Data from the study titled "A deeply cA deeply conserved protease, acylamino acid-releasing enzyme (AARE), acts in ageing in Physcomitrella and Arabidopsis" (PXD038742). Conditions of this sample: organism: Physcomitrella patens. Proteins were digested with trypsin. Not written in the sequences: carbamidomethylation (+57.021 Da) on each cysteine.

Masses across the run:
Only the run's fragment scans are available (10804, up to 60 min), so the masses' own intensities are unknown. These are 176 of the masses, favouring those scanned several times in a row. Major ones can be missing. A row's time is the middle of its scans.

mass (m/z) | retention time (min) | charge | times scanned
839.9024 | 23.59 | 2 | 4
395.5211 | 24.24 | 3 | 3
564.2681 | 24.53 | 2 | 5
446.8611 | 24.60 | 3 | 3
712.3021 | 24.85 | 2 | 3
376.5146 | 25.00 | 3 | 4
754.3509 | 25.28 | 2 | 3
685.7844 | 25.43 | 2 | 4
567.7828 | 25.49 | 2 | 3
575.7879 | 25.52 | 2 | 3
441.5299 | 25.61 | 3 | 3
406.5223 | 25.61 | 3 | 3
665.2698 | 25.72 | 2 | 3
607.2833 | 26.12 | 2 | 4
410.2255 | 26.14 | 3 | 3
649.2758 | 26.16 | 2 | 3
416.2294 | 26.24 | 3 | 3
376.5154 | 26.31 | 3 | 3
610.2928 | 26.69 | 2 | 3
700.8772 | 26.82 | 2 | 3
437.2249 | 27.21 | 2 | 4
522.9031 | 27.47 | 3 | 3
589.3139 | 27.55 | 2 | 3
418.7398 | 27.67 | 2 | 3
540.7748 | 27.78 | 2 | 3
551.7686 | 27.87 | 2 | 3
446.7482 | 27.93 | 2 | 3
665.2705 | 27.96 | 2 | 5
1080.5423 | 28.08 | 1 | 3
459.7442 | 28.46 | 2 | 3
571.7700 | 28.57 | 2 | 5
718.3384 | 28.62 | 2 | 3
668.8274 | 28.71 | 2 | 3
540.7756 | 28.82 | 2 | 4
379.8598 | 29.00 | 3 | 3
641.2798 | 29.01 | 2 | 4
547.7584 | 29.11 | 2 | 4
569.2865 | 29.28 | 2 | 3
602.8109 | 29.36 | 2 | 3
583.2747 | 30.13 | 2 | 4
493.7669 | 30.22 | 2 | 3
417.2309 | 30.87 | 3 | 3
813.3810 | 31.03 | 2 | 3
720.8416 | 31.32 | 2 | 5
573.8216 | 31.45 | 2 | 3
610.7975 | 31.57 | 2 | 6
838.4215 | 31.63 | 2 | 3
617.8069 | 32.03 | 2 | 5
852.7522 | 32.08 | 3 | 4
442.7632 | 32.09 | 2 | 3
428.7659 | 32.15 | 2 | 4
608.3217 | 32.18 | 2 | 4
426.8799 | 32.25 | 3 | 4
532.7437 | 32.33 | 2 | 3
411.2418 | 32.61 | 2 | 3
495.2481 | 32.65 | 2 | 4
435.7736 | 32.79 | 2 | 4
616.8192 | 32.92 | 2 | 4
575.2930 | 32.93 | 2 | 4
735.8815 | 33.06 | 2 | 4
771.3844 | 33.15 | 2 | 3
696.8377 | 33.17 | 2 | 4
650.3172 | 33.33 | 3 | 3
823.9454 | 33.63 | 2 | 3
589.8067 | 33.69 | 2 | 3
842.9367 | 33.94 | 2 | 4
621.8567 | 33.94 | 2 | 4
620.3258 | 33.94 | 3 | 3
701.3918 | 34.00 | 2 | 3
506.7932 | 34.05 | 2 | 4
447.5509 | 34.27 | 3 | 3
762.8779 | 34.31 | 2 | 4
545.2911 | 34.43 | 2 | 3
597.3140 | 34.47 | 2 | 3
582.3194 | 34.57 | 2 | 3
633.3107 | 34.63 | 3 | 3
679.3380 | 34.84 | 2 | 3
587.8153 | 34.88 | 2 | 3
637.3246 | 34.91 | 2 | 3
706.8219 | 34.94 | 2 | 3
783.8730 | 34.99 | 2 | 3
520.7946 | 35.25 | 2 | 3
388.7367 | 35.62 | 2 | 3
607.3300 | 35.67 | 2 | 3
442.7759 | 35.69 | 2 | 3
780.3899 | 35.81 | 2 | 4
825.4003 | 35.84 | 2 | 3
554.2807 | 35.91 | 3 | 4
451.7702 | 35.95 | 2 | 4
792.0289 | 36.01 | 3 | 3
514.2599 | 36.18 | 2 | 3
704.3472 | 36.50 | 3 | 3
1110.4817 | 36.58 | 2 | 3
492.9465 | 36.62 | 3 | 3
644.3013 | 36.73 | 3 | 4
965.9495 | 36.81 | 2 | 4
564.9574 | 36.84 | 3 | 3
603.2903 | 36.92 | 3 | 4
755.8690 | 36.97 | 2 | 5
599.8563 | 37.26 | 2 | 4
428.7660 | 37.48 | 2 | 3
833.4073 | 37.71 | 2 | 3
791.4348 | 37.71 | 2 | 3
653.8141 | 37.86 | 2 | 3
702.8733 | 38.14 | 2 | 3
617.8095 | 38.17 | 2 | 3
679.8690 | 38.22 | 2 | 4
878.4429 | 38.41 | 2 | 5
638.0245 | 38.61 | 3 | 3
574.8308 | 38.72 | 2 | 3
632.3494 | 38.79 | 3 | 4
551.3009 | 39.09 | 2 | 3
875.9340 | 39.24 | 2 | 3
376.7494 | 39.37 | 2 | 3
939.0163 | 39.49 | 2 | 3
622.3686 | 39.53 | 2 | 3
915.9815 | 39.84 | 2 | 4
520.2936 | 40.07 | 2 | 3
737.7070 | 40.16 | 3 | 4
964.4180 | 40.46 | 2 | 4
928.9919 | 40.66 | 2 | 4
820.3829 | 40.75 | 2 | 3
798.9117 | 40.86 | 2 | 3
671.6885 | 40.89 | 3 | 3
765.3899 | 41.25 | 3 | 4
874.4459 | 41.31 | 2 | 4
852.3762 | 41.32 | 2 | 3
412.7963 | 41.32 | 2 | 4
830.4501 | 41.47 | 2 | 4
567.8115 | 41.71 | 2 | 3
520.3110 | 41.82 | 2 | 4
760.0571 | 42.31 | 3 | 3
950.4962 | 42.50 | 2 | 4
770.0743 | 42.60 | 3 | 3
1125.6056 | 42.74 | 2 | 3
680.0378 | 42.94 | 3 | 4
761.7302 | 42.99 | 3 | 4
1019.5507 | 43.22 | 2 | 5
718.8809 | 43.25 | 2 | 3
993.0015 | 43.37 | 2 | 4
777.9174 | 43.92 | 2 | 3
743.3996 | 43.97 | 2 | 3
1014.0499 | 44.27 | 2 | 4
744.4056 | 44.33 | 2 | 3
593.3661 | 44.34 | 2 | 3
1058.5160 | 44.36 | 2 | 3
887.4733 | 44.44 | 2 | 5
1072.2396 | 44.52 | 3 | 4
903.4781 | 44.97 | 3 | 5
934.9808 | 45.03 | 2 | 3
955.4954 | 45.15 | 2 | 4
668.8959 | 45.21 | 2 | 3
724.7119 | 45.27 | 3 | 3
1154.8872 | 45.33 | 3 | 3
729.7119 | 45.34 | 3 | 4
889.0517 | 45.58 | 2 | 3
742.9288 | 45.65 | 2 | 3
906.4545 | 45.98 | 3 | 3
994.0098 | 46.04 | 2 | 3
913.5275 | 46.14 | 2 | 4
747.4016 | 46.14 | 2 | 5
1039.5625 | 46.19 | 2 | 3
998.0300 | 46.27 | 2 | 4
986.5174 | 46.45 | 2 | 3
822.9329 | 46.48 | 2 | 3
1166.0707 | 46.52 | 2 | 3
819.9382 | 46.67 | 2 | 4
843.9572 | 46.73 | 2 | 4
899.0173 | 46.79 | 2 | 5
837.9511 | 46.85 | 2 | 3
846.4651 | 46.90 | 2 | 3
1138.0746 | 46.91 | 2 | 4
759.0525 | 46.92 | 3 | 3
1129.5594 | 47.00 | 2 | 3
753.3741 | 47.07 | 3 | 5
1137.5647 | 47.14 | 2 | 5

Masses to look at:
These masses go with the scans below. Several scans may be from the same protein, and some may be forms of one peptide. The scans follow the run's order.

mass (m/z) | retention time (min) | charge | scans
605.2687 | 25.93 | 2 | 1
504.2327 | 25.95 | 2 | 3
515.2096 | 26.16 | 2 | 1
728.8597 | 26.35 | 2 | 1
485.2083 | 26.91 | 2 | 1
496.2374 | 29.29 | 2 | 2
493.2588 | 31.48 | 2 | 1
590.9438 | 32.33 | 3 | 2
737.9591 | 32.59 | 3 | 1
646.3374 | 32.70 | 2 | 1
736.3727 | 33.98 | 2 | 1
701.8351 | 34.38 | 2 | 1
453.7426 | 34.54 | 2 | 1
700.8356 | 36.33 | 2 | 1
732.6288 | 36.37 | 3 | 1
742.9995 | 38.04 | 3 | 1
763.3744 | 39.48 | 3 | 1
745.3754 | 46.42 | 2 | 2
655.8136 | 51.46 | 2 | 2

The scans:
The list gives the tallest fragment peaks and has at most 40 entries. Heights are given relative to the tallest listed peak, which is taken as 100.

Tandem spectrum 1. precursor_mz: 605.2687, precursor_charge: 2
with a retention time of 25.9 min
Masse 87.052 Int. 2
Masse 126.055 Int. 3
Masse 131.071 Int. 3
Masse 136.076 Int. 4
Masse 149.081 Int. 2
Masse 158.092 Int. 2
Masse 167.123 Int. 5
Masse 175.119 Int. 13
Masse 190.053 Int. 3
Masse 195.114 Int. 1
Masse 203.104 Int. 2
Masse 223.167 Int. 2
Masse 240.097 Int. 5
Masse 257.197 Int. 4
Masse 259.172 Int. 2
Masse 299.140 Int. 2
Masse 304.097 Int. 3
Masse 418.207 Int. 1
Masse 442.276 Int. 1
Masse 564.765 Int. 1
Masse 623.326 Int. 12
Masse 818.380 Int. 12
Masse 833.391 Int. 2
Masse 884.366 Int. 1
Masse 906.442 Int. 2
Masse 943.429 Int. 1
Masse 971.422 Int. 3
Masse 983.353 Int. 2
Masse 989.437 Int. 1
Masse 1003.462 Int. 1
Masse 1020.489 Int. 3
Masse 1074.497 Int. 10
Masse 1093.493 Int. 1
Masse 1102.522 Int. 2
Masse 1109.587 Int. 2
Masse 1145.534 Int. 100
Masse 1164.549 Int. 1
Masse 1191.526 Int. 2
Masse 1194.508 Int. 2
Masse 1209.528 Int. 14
Top candidate: (ac)-M(ox)NAPDRYER, probability 0.99
Ion assignments: [(136.076, "imm(Y)"), (158.092, "y1-NH3"), (175.119, "y1"), (190.053, "b1"), (240.097, "b2-CH4SO"), (304.097, "b2"), (418.207, "y6^2"), (623.326, "y4"), (818.380, "y6-NH3"), (906.442, "y7"), (971.422, "b8-CH4SO"), (1003.462, "y8-NH3"), (1020.489, "y8"), (1209.528, "parent")]

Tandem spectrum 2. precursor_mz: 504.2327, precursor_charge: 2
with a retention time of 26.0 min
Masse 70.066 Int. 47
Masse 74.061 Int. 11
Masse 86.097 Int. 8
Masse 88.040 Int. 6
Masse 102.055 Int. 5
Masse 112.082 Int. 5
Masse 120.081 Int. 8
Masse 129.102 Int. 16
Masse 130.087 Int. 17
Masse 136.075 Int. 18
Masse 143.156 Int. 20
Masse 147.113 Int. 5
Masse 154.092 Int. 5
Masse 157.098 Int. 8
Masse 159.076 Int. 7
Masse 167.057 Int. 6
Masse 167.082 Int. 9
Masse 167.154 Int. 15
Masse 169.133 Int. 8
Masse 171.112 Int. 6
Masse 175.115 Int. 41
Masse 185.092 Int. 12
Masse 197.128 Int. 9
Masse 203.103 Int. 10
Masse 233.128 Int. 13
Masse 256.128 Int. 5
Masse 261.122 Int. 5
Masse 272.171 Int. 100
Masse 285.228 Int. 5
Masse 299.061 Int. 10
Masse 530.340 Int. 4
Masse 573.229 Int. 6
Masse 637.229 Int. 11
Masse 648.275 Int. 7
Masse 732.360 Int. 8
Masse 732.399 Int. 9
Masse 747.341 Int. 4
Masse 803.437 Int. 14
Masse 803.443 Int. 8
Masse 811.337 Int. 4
Top candidate: VPYGGM(ox)DPR, probability 0.90
Ion assignments: [(70.066, "imm(P)"), (88.040, "imm(D)"), (136.075, "imm(Y)"), (169.133, "a2"), (197.128, "b2"), (272.171, "y2"), (637.229, "internal PYGGM(ox)D"), (648.275, "y6"), (747.341, "y7-CH4SO"), (811.337, "y7")]

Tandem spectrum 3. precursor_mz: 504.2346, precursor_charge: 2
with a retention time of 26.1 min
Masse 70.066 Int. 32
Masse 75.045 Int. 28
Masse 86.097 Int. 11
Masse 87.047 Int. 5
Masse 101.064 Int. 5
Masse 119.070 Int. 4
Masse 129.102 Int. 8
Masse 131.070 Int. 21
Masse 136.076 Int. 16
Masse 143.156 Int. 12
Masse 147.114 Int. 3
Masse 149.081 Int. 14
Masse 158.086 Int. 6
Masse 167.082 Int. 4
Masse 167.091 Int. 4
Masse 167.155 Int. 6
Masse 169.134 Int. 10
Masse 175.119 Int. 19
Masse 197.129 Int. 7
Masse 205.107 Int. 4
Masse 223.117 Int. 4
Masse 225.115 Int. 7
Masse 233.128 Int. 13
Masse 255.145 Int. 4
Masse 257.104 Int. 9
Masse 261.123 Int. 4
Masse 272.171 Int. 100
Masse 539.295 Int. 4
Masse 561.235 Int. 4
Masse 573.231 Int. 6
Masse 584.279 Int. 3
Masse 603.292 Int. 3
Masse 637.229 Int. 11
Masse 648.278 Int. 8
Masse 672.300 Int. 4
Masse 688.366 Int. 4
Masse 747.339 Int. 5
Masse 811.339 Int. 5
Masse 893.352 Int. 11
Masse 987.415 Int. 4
Same precursor as scan 2 and at about the same time. The peaks in common include that scan's b2, y2, y6 and y7.
Top candidate: VPYGGM(ox)DPR, probability 0.99
Ion assignments: [(70.066, "imm(P)"), (136.076, "imm(Y)"), (169.134, "a2"), (175.119, "y1"), (197.129, "b2"), (233.128, "internal PY-CO"), (255.145, "y2-NH3"), (261.123, "internal PY"), (272.171, "y2"), (584.279, "y6-CH4SO"), (637.229, "internal PYGGM(ox)D"), (648.278, "y6"), (672.300, "b7-CH4SO"), (747.339, "y7-CH4SO"), (811.339, "y7")]

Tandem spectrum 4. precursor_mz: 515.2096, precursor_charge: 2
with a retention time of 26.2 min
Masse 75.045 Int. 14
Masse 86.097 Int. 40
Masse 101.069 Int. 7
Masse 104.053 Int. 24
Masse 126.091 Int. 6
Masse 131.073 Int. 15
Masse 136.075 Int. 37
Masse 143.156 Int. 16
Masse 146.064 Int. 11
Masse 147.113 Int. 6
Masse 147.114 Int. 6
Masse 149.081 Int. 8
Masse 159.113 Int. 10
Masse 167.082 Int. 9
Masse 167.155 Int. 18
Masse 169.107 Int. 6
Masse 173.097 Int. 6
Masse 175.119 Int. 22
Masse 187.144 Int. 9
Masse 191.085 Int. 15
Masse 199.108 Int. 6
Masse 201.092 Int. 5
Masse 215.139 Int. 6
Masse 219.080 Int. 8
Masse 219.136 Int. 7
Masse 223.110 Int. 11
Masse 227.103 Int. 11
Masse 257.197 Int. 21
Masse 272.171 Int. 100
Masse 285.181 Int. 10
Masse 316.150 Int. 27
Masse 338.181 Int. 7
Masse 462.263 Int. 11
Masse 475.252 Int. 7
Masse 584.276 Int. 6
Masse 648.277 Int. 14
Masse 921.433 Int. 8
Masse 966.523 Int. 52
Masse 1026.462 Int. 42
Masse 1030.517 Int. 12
Top candidate: MSYGGM(ox)DPR, probability 0.99
Ion assignments: [(104.053, "imm(M)"), (136.075, "imm(Y)"), (175.119, "y1"), (191.085, "a2"), (219.080, "b2"), (272.171, "y2"), (584.276, "y6-CH4SO"), (648.277, "y6")]

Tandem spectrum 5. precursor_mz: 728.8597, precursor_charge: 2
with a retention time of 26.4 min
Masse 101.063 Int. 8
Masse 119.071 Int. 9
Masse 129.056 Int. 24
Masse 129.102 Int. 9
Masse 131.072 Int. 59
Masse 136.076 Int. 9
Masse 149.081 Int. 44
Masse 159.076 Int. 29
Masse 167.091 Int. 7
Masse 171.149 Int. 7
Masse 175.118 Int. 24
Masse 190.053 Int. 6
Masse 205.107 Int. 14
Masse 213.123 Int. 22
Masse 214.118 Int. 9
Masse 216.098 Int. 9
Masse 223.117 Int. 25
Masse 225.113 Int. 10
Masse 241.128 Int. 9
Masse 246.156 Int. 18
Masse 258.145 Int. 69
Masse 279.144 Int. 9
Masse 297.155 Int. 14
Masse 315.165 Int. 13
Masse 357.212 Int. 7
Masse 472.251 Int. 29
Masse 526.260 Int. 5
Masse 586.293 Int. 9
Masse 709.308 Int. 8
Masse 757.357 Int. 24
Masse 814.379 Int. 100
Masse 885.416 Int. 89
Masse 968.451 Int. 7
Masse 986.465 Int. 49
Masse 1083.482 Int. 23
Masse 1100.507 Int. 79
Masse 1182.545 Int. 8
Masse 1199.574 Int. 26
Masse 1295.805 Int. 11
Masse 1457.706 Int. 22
Top candidate: SAVVNTAGGNNPEAR, probability 0.99
Ion assignments: [(159.076, "b2"), (175.118, "y1"), (214.118, "internal VN"), (216.098, "internal NT"), (246.156, "y2"), (258.145, "b3"), (297.155, "internal VNT-H2O"), (315.165, "internal VNT"), (357.212, "b4"), (472.251, "y4"), (586.293, "y5"), (757.357, "y7"), (814.379, "y8"), (885.416, "y9"), (968.451, "b11-NH3"), (986.465, "y10"), (1083.482, "y11-NH3"), (1100.507, "y11"), (1182.545, "y12-NH3"), (1199.574, "y12")]

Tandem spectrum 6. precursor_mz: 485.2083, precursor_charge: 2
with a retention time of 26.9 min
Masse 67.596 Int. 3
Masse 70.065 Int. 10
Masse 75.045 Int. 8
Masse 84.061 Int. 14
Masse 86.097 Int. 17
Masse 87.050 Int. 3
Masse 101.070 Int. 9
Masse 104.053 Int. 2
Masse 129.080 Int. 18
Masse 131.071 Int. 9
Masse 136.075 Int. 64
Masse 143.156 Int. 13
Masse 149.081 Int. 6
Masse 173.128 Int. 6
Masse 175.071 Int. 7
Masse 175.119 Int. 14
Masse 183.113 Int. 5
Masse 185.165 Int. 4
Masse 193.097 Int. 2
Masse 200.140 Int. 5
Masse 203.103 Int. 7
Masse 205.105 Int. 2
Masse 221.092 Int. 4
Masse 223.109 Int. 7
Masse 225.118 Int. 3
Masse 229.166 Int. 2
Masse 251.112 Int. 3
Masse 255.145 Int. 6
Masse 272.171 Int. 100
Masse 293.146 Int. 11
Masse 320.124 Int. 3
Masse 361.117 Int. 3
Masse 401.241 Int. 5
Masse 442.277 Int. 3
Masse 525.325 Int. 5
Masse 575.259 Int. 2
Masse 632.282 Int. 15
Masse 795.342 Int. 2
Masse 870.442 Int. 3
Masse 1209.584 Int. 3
Top candidate: SSYGGMDPR, probability 0.99
Ion assignments: [(70.065, "imm(P)"), (104.053, "imm(M)"), (136.075, "imm(Y)"), (175.071, "b2"), (175.119, "y1"), (193.097, "internal YG-CO"), (221.092, "internal YG"), (251.112, "y4-NH3^2"), (255.145, "y2-NH3"), (272.171, "y2"), (320.124, "b3-H2O"), (361.117, "internal GGMD"), (575.259, "y5"), (632.282, "y6"), (795.342, "y7")]

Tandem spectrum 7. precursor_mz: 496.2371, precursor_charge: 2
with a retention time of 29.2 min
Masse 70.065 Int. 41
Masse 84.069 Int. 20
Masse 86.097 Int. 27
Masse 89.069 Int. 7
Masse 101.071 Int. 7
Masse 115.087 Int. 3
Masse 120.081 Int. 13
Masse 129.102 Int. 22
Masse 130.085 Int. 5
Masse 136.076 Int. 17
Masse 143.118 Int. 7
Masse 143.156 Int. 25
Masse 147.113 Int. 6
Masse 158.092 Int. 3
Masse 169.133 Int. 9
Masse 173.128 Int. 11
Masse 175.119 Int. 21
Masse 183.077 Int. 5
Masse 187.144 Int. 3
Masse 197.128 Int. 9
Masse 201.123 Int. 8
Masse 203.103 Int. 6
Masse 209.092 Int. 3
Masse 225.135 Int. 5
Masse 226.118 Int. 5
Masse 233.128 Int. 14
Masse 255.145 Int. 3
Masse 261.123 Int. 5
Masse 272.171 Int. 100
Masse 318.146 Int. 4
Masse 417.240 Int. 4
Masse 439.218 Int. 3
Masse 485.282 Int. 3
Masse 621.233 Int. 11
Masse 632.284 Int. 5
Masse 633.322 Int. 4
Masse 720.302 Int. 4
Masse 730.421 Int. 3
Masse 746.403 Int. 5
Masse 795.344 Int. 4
Compared with scan 2, the neutral mass is about 15.99 Da lighter. Shared peaks include scan 2's b2 and y2. Moved by the same mass: scan 2's y6 to 632.284, y7 to 795.344.
Top candidate: VPYGGMDPR, probability 0.98
Ion assignments: [(70.065, "imm(P)"), (136.076, "imm(Y)"), (158.092, "y1-NH3"), (169.133, "a2"), (175.119, "y1"), (197.128, "b2"), (233.128, "internal PY-CO"), (255.145, "y2-NH3"), (261.123, "internal PY"), (272.171, "y2"), (318.146, "internal PYG"), (621.233, "internal PYGGMD"), (632.284, "y6"), (720.302, "b7"), (795.344, "y7")]

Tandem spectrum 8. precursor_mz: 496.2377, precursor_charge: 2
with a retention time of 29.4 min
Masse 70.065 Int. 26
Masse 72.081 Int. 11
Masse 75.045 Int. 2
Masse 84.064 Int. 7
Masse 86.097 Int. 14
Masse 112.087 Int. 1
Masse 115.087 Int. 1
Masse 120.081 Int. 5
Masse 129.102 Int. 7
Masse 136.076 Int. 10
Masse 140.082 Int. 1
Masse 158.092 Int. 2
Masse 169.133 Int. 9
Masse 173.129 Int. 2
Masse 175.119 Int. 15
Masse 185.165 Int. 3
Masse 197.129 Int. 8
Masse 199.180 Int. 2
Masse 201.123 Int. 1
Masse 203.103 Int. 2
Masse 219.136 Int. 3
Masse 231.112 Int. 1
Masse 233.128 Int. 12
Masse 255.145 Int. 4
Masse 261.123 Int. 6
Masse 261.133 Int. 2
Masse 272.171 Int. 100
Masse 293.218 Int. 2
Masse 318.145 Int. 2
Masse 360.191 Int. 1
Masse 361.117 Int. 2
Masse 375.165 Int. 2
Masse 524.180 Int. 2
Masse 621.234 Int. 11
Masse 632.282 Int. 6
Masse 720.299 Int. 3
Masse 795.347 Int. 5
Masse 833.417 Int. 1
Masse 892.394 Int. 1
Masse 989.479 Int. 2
The same precursor as scan 7 and at about the same time. The peaks in common include that scan's b2, b7, y1, y2, y6 and y7.
Top candidate: VPYGGMDPR, probability 0.99
Ion assignments: [(70.065, "imm(P)"), (72.081, "imm(V)"), (112.087, "imm(R-NH3)"), (136.076, "imm(Y)"), (158.092, "y1-NH3"), (169.133, "a2"), (175.119, "y1"), (197.129, "b2"), (233.128, "internal PY-CO"), (255.145, "y2-NH3"), (261.123, "internal PY"), (272.171, "y2"), (318.145, "internal PYG"), (360.191, "b3"), (361.117, "internal GGMD"), (375.165, "internal PYGG"), (621.234, "internal PYGGMD"), (632.282, "y6"), (720.299, "b7"), (795.347, "y7"), (892.394, "y8")]

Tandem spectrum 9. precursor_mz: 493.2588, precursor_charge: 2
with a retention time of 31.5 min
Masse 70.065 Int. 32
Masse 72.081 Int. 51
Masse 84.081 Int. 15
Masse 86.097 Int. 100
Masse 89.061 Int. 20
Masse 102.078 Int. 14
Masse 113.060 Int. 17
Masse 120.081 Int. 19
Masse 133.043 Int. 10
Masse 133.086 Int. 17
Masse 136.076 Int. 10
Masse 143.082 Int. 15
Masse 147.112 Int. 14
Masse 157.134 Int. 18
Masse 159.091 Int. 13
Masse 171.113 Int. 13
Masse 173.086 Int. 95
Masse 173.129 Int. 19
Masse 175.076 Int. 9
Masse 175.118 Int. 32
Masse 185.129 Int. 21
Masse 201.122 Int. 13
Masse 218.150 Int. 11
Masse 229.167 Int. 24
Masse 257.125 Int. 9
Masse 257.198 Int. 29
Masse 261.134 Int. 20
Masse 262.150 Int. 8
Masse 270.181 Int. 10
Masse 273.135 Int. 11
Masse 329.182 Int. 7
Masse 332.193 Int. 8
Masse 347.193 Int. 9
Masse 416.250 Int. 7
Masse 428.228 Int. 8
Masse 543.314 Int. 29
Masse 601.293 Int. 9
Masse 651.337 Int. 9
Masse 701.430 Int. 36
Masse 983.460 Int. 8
Top candidate: AANWPVEAK, probability 0.99
Ion assignments: [(70.065, "imm(P)"), (72.081, "imm(V)"), (84.081, "imm(K-NH3)"), (143.082, "b2"), (147.112, "y1"), (159.091, "imm(W)"), (201.122, "y2-NH3"), (218.150, "y2"), (257.125, "b3"), (329.182, "y3-H2O"), (347.193, "y3"), (543.314, "y5")]

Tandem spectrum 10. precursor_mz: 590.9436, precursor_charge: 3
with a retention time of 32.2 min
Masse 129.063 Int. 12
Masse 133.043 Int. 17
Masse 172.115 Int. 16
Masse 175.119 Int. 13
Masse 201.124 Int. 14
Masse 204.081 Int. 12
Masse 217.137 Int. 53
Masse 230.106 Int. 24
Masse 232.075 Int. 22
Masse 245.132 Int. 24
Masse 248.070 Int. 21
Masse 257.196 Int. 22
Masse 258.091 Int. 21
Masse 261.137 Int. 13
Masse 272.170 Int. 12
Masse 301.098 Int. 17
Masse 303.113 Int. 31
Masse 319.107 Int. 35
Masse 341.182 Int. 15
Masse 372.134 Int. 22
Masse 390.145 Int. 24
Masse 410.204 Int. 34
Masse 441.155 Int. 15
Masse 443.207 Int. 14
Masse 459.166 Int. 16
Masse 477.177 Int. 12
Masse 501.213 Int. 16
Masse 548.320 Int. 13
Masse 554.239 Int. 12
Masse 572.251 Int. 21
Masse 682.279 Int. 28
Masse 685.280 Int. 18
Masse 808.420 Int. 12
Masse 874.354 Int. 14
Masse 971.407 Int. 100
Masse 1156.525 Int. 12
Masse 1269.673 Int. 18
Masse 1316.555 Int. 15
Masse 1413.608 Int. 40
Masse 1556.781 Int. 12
Top candidate: MLLPCGKPPDRDQED, probability 0.90
Ion assignments: [(133.043, "imm(C(cam))"), (217.137, "a2"), (245.132, "b2"), (443.207, "internal PCGK"), (874.354, "y7"), (971.407, "y8"), (1156.525, "y10"), (1316.555, "y11"), (1413.608, "y12")]

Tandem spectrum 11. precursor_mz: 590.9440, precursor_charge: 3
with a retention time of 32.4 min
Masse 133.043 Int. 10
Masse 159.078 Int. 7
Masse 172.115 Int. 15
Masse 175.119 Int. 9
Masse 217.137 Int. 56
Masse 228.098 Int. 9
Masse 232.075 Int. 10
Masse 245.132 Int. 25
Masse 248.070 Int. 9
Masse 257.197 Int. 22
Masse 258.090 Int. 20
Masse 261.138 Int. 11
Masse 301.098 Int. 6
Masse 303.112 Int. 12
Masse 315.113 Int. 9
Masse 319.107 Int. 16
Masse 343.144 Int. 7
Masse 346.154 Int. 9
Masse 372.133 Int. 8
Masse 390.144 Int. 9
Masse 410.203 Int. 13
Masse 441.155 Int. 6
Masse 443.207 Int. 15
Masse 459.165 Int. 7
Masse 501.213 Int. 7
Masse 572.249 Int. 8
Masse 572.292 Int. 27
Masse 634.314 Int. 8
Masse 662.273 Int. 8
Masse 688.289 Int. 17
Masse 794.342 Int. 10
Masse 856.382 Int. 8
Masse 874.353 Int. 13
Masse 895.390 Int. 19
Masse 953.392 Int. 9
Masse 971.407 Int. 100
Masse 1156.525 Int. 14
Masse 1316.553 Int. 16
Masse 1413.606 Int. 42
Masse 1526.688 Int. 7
The same precursor as scan 10 and at about the same time. The peaks in common include scan 10's b2, y7, y8, y10, y11 and y12.
Top candidate: MLLPCGKPPDRDQED, probability 0.99
Ion assignments: [(133.043, "imm(C(cam))"), (217.137, "a2"), (245.132, "b2"), (258.090, "internal PC"), (315.113, "internal PCG"), (346.154, "internal CGK"), (443.207, "internal PCGK"), (662.273, "y5"), (874.353, "y7"), (953.392, "y8-H2O"), (971.407, "y8"), (1156.525, "y10"), (1316.553, "y11"), (1413.606, "y12"), (1526.688, "y13")]

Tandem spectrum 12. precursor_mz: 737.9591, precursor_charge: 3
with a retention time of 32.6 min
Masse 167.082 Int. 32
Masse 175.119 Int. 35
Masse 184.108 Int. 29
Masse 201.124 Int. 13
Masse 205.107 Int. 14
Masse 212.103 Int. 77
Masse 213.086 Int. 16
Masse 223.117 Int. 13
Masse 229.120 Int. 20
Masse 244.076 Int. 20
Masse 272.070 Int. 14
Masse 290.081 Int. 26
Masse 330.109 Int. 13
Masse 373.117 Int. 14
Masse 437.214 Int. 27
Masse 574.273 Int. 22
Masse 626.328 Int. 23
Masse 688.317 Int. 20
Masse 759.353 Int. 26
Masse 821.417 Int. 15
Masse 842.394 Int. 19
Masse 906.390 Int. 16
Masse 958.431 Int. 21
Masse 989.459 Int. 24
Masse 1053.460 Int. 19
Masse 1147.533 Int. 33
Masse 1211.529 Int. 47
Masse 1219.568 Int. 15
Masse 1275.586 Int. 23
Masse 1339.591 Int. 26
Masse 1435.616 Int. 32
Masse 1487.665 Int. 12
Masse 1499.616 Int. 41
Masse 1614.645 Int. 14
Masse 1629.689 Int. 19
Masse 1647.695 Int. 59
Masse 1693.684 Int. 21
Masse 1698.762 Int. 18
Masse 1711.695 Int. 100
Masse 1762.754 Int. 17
Top candidate: ECPNPDCGAGTFM(ox)ANHFDR, probability 0.99
Ion assignments: [(175.119, "y1"), (184.108, "internal PN-CO"), (212.103, "internal PN"), (213.086, "internal PD"), (272.070, "b2-H2O"), (290.081, "b2"), (373.117, "internal PDC"), (437.214, "y3"), (574.273, "y4"), (688.317, "y5"), (759.353, "y6"), (842.394, "y7-CH4SO"), (906.390, "y7"), (989.459, "y8-CH4SO"), (1053.460, "y8"), (1147.533, "y10-CH4SO"), (1211.529, "y10"), (1275.586, "y12-CH4SO"), (1339.591, "y12"), (1435.616, "y13-CH4SO"), (1499.616, "y13"), (1614.645, "y14"), (1647.695, "y15-CH4SO"), (1693.684, "y15-H2O"), (1711.695, "y15")]

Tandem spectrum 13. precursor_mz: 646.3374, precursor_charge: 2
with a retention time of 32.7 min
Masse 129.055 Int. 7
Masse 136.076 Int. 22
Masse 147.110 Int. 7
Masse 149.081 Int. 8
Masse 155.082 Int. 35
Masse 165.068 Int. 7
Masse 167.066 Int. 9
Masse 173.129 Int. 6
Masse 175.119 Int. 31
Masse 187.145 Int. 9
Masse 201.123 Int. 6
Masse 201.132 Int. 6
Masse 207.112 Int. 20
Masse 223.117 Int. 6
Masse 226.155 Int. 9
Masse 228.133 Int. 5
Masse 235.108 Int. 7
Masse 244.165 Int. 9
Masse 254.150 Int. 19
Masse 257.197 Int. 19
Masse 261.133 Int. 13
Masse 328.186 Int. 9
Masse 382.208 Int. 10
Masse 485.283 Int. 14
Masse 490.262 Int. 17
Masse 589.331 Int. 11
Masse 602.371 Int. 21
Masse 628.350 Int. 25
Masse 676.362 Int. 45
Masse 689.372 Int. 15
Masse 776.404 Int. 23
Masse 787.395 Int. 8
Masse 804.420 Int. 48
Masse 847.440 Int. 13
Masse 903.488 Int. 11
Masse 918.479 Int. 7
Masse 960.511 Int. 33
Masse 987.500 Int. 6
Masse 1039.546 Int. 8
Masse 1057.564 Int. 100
Top candidate: YAPGVQSVSIDR, probability 0.99
Ion assignments: [(136.076, "imm(Y)"), (155.082, "internal PG"), (173.129, "internal SI-CO"), (175.119, "y1"), (201.123, "internal SI"), (207.112, "a2"), (228.133, "internal VQ"), (235.108, "b2"), (254.150, "internal PGV"), (382.208, "internal PGVQ"), (490.262, "y4"), (589.331, "y5"), (676.362, "y6"), (787.395, "y7-NH3"), (804.420, "y7"), (903.488, "y8"), (960.511, "y9"), (1039.546, "y10-H2O"), (1057.564, "y10")]

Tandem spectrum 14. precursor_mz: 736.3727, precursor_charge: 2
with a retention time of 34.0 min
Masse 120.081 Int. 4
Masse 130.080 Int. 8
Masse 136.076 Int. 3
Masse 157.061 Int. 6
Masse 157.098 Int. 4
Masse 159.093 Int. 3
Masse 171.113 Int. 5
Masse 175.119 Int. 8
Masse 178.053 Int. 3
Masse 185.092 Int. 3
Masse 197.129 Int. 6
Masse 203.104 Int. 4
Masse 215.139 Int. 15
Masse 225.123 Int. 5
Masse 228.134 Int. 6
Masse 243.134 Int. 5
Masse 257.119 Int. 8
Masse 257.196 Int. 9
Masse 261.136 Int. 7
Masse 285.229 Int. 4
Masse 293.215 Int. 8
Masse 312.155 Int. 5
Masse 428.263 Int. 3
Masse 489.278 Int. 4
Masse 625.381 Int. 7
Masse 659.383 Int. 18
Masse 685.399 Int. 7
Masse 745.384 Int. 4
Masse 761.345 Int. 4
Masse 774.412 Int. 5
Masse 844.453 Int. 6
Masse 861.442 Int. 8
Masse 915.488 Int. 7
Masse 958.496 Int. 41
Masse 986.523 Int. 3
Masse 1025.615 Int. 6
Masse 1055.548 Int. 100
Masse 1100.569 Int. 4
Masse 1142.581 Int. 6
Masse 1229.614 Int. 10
Top candidate: ELSSPPSDGISNLR, probability 0.99
Ion assignments: [(157.098, "internal SP-CO"), (171.113, "internal GI"), (175.119, "y1"), (185.092, "internal SP"), (215.139, "a2"), (225.123, "b2-H2O"), (228.134, "internal NL"), (243.134, "b2"), (312.155, "b3-H2O"), (489.278, "y4"), (659.383, "y6"), (774.412, "y7"), (861.442, "y8"), (958.496, "y9"), (1055.548, "y10"), (1142.581, "y11"), (1229.614, "y12")]

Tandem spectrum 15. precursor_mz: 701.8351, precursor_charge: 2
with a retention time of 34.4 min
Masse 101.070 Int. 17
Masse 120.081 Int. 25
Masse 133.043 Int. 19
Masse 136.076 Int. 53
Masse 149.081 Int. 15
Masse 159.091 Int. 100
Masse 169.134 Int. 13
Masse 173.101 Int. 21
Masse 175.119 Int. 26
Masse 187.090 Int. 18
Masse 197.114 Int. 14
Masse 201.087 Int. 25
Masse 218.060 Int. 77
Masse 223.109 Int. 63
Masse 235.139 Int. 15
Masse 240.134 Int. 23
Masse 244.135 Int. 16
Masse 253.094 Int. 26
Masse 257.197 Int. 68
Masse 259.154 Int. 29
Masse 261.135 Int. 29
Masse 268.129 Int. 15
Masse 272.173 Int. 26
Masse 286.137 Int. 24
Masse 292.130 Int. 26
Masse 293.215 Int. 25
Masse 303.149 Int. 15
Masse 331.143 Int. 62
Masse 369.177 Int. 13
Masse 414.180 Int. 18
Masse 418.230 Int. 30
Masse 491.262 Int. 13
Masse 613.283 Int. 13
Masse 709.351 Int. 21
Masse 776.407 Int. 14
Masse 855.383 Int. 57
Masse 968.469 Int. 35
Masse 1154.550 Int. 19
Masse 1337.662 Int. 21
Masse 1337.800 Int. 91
Top candidate: CGLTYVYQKAEA, probability 0.90
Ion assignments: [(101.070, "imm(Q)"), (133.043, "a1"), (136.076, "imm(Y)"), (201.087, "y2-H2O"), (218.060, "b2"), (303.149, "a3"), (331.143, "b3"), (414.180, "b4-H2O"), (418.230, "y4"), (491.262, "internal YQKA"), (709.351, "y6")]

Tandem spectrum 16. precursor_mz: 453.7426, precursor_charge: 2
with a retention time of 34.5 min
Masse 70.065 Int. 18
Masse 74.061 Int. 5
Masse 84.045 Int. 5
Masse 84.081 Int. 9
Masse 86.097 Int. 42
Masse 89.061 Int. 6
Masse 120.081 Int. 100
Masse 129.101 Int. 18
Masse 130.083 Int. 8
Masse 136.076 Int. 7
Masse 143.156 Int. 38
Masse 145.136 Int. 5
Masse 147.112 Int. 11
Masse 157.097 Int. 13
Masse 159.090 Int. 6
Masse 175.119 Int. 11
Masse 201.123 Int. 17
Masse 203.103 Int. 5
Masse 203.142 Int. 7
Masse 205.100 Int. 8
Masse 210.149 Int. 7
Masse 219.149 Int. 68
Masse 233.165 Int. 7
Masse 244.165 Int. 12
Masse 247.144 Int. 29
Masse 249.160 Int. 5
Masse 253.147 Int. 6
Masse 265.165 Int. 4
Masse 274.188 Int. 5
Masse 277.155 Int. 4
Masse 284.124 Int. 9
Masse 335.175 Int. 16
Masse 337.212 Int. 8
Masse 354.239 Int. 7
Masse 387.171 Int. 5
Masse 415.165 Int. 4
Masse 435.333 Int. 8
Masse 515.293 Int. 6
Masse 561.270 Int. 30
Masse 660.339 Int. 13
Top candidate: FVVPEGMK, probability 0.95
Ion assignments: [(70.065, "imm(P)"), (84.045, "imm(E-H2O)"), (84.081, "imm(K-NH3)"), (120.081, "imm(F)"), (129.101, "y1-H2O"), (147.112, "y1"), (219.149, "a2"), (247.144, "b2"), (284.124, "internal PEG"), (335.175, "y3"), (415.165, "internal PEGM"), (561.270, "y5"), (660.339, "y6")]

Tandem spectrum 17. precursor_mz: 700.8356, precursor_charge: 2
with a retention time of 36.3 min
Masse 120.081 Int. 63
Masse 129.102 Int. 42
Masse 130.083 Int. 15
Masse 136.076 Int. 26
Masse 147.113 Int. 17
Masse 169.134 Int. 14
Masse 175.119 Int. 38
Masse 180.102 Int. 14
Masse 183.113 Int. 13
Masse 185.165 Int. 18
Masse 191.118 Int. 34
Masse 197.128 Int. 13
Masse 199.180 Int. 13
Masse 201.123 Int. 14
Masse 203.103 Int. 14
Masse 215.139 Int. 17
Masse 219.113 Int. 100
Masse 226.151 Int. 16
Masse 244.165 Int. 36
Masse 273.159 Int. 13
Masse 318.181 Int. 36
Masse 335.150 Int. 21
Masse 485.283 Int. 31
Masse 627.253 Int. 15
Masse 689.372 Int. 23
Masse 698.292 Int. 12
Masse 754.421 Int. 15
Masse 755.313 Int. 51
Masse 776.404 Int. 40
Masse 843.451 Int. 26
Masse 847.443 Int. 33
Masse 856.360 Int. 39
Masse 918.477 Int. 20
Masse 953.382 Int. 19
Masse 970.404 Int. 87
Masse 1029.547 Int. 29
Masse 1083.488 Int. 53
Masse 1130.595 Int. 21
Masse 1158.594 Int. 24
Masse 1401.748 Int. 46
Top candidate: FAVLNTGAYECR, probability 0.99
Ion assignments: [(120.081, "imm(F)"), (136.076, "imm(Y)"), (175.119, "y1"), (191.118, "a2"), (219.113, "b2"), (318.181, "b3"), (335.150, "y2"), (627.253, "y4"), (698.292, "y5"), (755.313, "y6"), (856.360, "y7"), (953.382, "y8-NH3"), (970.404, "y8"), (1083.488, "y9")]

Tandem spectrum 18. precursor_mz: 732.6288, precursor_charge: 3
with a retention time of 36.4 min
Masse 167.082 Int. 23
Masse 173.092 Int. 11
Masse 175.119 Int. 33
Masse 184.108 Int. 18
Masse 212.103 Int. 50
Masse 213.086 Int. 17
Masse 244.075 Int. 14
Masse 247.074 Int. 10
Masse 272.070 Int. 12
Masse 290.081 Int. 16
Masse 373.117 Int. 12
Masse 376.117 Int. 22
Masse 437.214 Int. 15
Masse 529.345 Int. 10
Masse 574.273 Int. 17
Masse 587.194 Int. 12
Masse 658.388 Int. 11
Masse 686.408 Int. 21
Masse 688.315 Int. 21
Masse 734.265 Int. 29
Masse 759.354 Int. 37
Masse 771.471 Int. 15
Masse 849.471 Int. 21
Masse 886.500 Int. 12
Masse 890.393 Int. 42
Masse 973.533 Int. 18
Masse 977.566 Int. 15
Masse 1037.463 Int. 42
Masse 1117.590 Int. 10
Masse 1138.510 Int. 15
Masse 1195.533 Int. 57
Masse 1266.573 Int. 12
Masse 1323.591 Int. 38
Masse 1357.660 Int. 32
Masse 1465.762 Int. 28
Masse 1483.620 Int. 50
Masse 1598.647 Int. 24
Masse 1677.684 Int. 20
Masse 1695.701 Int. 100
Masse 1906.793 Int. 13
Against scan 12, the neutral mass is about 15.99 Da lighter. Recurring here: scan 12's b2, y1, y3, y4, y5 and y6. Shifted by that mass: that scan's y7 to 890.393, y8 to 1037.463, y10 to 1195.533, y12 to 1323.591, y13 to 1483.620.
Top candidate: ECPNPDCGAGTFMANHFDR, probability 0.99
Ion assignments: [(175.119, "y1"), (184.108, "internal PN-CO"), (212.103, "internal PN"), (213.086, "internal PD"), (272.070, "b2-H2O"), (290.081, "b2"), (373.117, "internal PDC"), (437.214, "y3"), (574.273, "y4"), (688.315, "y5"), (759.354, "y6"), (890.393, "y7"), (1037.463, "y8"), (1138.510, "y9"), (1195.533, "y10"), (1266.573, "y11"), (1323.591, "y12"), (1483.620, "y13"), (1598.647, "y14"), (1677.684, "y15-H2O"), (1695.701, "y15"), (1906.793, "y17")]

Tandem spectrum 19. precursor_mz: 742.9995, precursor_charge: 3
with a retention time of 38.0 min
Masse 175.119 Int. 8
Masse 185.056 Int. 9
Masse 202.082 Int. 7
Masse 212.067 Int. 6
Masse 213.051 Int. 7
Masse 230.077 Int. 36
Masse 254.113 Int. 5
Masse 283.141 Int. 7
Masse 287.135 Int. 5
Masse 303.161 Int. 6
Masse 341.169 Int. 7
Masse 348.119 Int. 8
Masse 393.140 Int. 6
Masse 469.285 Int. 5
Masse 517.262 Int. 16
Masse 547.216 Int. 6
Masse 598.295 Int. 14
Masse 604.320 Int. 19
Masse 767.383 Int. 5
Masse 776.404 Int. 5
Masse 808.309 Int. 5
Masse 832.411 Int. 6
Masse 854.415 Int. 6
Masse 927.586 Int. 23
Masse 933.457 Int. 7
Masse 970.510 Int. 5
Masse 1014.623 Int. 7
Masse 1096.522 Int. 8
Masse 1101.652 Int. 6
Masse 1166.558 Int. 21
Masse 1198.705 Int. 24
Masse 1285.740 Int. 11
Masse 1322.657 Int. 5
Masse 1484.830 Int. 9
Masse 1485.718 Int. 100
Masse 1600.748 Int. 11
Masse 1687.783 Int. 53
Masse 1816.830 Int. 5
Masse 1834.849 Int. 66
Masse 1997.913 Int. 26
Top candidate: DNYFSDYRPSQSYPANFR, probability 0.99
Ion assignments: [(175.119, "y1"), (202.082, "a2"), (212.067, "b2-H2O"), (213.051, "b2-NH3"), (230.077, "b2"), (283.141, "internal PAN"), (393.140, "b3"), (604.320, "y5"), (767.383, "y6"), (854.415, "y7"), (1166.558, "y10"), (1322.657, "y11"), (1485.718, "y12"), (1600.748, "y13"), (1687.783, "y14"), (1816.830, "y15-H2O"), (1834.849, "y15"), (1997.913, "y16")]
Likely also present: AQSPSSPSGVLILTK [z=2] - b3 287.135, y9 927.586, y10 1014.623, y11 1101.652, y12 1198.705, y13 1285.740

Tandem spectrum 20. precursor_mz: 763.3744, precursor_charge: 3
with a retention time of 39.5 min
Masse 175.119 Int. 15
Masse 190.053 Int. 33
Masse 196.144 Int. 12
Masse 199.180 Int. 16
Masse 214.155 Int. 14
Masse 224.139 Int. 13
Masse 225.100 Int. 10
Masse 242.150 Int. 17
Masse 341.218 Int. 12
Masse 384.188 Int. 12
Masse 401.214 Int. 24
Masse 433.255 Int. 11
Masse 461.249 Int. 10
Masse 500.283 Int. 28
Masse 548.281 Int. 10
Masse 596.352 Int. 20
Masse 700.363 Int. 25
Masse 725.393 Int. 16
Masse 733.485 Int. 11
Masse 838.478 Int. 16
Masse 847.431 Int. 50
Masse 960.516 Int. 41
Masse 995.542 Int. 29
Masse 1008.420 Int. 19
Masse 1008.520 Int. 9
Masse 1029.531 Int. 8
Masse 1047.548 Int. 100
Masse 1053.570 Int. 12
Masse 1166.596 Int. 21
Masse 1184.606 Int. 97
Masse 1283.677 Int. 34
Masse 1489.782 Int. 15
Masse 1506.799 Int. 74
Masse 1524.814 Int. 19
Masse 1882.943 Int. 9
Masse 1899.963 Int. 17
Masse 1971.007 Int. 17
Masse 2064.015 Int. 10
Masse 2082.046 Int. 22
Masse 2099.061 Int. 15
Top candidate: (ac)-M(ox)QASDRFNINSQLEHLQAK, probability 0.90
Ion assignments: [(190.053, "b1"), (596.352, "y5"), (725.393, "y6"), (838.478, "y7"), (1008.420, "b8"), (1053.570, "y9"), (1882.943, "y16-NH3"), (1899.963, "y16"), (1971.007, "y17"), (2082.046, "y18-NH3"), (2099.061, "y18")]
Likely also present: QLVHSLFAEVPER [z=2] - y1 175.119, b2 242.150, b3 341.218, y3 401.214, y4 500.283, y6 700.363, y7 847.431, y8 960.516, y9 1047.548, y10 1184.606, y11 1283.677

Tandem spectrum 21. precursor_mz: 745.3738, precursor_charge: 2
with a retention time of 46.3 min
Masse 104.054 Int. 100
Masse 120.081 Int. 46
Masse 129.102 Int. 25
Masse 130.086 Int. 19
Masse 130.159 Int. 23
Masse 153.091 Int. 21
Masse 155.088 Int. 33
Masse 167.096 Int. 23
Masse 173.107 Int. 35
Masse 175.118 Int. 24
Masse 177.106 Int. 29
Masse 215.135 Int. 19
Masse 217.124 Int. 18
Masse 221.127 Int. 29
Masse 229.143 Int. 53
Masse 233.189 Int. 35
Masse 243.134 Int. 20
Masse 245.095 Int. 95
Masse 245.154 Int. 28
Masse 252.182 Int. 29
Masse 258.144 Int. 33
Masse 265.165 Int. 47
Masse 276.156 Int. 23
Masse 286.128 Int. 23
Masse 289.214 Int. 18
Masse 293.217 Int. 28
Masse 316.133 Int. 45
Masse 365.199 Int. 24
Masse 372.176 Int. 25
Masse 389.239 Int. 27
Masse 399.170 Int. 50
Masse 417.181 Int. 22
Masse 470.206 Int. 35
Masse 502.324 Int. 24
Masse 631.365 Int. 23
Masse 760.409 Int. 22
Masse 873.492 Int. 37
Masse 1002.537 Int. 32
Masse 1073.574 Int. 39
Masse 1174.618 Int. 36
Top candidate: no confident match

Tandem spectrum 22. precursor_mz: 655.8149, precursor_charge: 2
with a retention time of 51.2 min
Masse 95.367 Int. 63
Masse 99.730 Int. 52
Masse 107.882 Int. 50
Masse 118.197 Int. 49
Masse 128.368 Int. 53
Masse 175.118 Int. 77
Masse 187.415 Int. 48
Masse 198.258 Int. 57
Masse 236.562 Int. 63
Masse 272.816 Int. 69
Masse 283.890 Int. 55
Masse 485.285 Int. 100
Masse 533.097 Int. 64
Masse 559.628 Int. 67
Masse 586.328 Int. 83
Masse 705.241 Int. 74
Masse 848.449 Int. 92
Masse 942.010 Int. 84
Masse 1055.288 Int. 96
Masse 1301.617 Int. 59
Top candidate: no confident match

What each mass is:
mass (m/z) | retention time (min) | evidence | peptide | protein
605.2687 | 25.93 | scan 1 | (ac)-M(ox)NAPDRYER | DNA-directed RNA polymerase RBP11-like dimerisation domain-containing protein (A0A2K1JHS2)
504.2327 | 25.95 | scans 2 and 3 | VPYGGM(ox)DPR | HMA domain-containing protein (A0A2K1K2L6)
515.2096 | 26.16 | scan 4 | MSYGGM(ox)DPR | HMA domain-containing protein (A0A2K1K2L6)
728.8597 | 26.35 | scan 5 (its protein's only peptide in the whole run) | SAVVNTAGGNNPEAR | Chloroplast unusual positioning 1B (A0A7I4B2K3) (rests on one peptide)
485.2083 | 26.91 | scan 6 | SSYGGMDPR | HMA domain-containing protein (A0A2K1K2L6)
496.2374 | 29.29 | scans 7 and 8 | VPYGGMDPR | HMA domain-containing protein (A0A2K1K2L6)
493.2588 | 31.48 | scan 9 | AANWPVEAK | HMA domain-containing protein (A0A2K1K2L6)
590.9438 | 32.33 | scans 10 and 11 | MLLPCGKPPDRDQED | Splicing factor subunit (A9TEU1)
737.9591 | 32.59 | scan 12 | ECPNPDCGAGTFM(ox)ANHFDR | Ubiquitin-like domain-containing protein (A0A2K1JPM8)
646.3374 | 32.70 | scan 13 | YAPGVQSVSIDR | HMA domain-containing protein (A0A2K1K2L6)
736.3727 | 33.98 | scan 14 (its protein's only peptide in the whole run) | ELSSPPSDGISNLR | Mitotic checkpoint protein BUB3 (A0A2K1JR27) (rests on one peptide)
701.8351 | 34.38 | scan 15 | CGLTYVYQKAEA | Ubiquitin-like domain-containing protein (A0A2K1JPM8)
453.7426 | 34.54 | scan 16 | FVVPEGMK | DNA-directed RNA polymerase RBP11-like dimerisation domain-containing protein (A0A2K1JHS2)
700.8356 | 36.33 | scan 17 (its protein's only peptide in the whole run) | FAVLNTGAYECR | Rubredoxin-like domain-containing protein (A0A2K1L961) (rests on one peptide)
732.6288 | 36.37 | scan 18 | ECPNPDCGAGTFMANHFDR | Ubiquitin-like domain-containing protein (A0A2K1JPM8)
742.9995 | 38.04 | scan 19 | DNYFSDYRPSQSYPANFR | HMA domain-containing protein (A0A2K1K2L6)
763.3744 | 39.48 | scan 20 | (ac)-M(ox)QASDRFNINSQLEHLQAK | Splicing factor subunit (A9TEU1)
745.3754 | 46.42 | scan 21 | not assigned | -
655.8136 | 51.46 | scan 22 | not assigned | -

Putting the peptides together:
- Scans 1 and 16: 2 peptides of DNA-directed RNA polymerase RBP11-like dimerisation domain-containing protein (PHYPA_018510, A0A2K1JHS2, Physcomitrium patens). These scans cover residues 1-17 of its 117 residues.
- Scans 2, 3, 4, 6, 7, 8, 9, 13 and 19: 6 peptides of HMA domain-containing protein (LOC112286822, A0A2K1K2L6, Physcomitrium patens). These scans cover residues 83-94, 122-130, 350-358, 386-403 and 435-452 of its 472 residues.
- Scans 10, 11 and 20: 2 peptides of Splicing factor subunit (LOC112277231, A9TEU1, Physcomitrium patens). These scans cover residues 1-19 and 74-88 of its 88 residues.
- Scans 12, 15 and 18: 2 peptides of Ubiquitin-like domain-containing protein (LOC112289942, A0A2K1JPM8, Physcomitrium patens). These scans cover residues 161-179 and 185-196 of its 196 residues.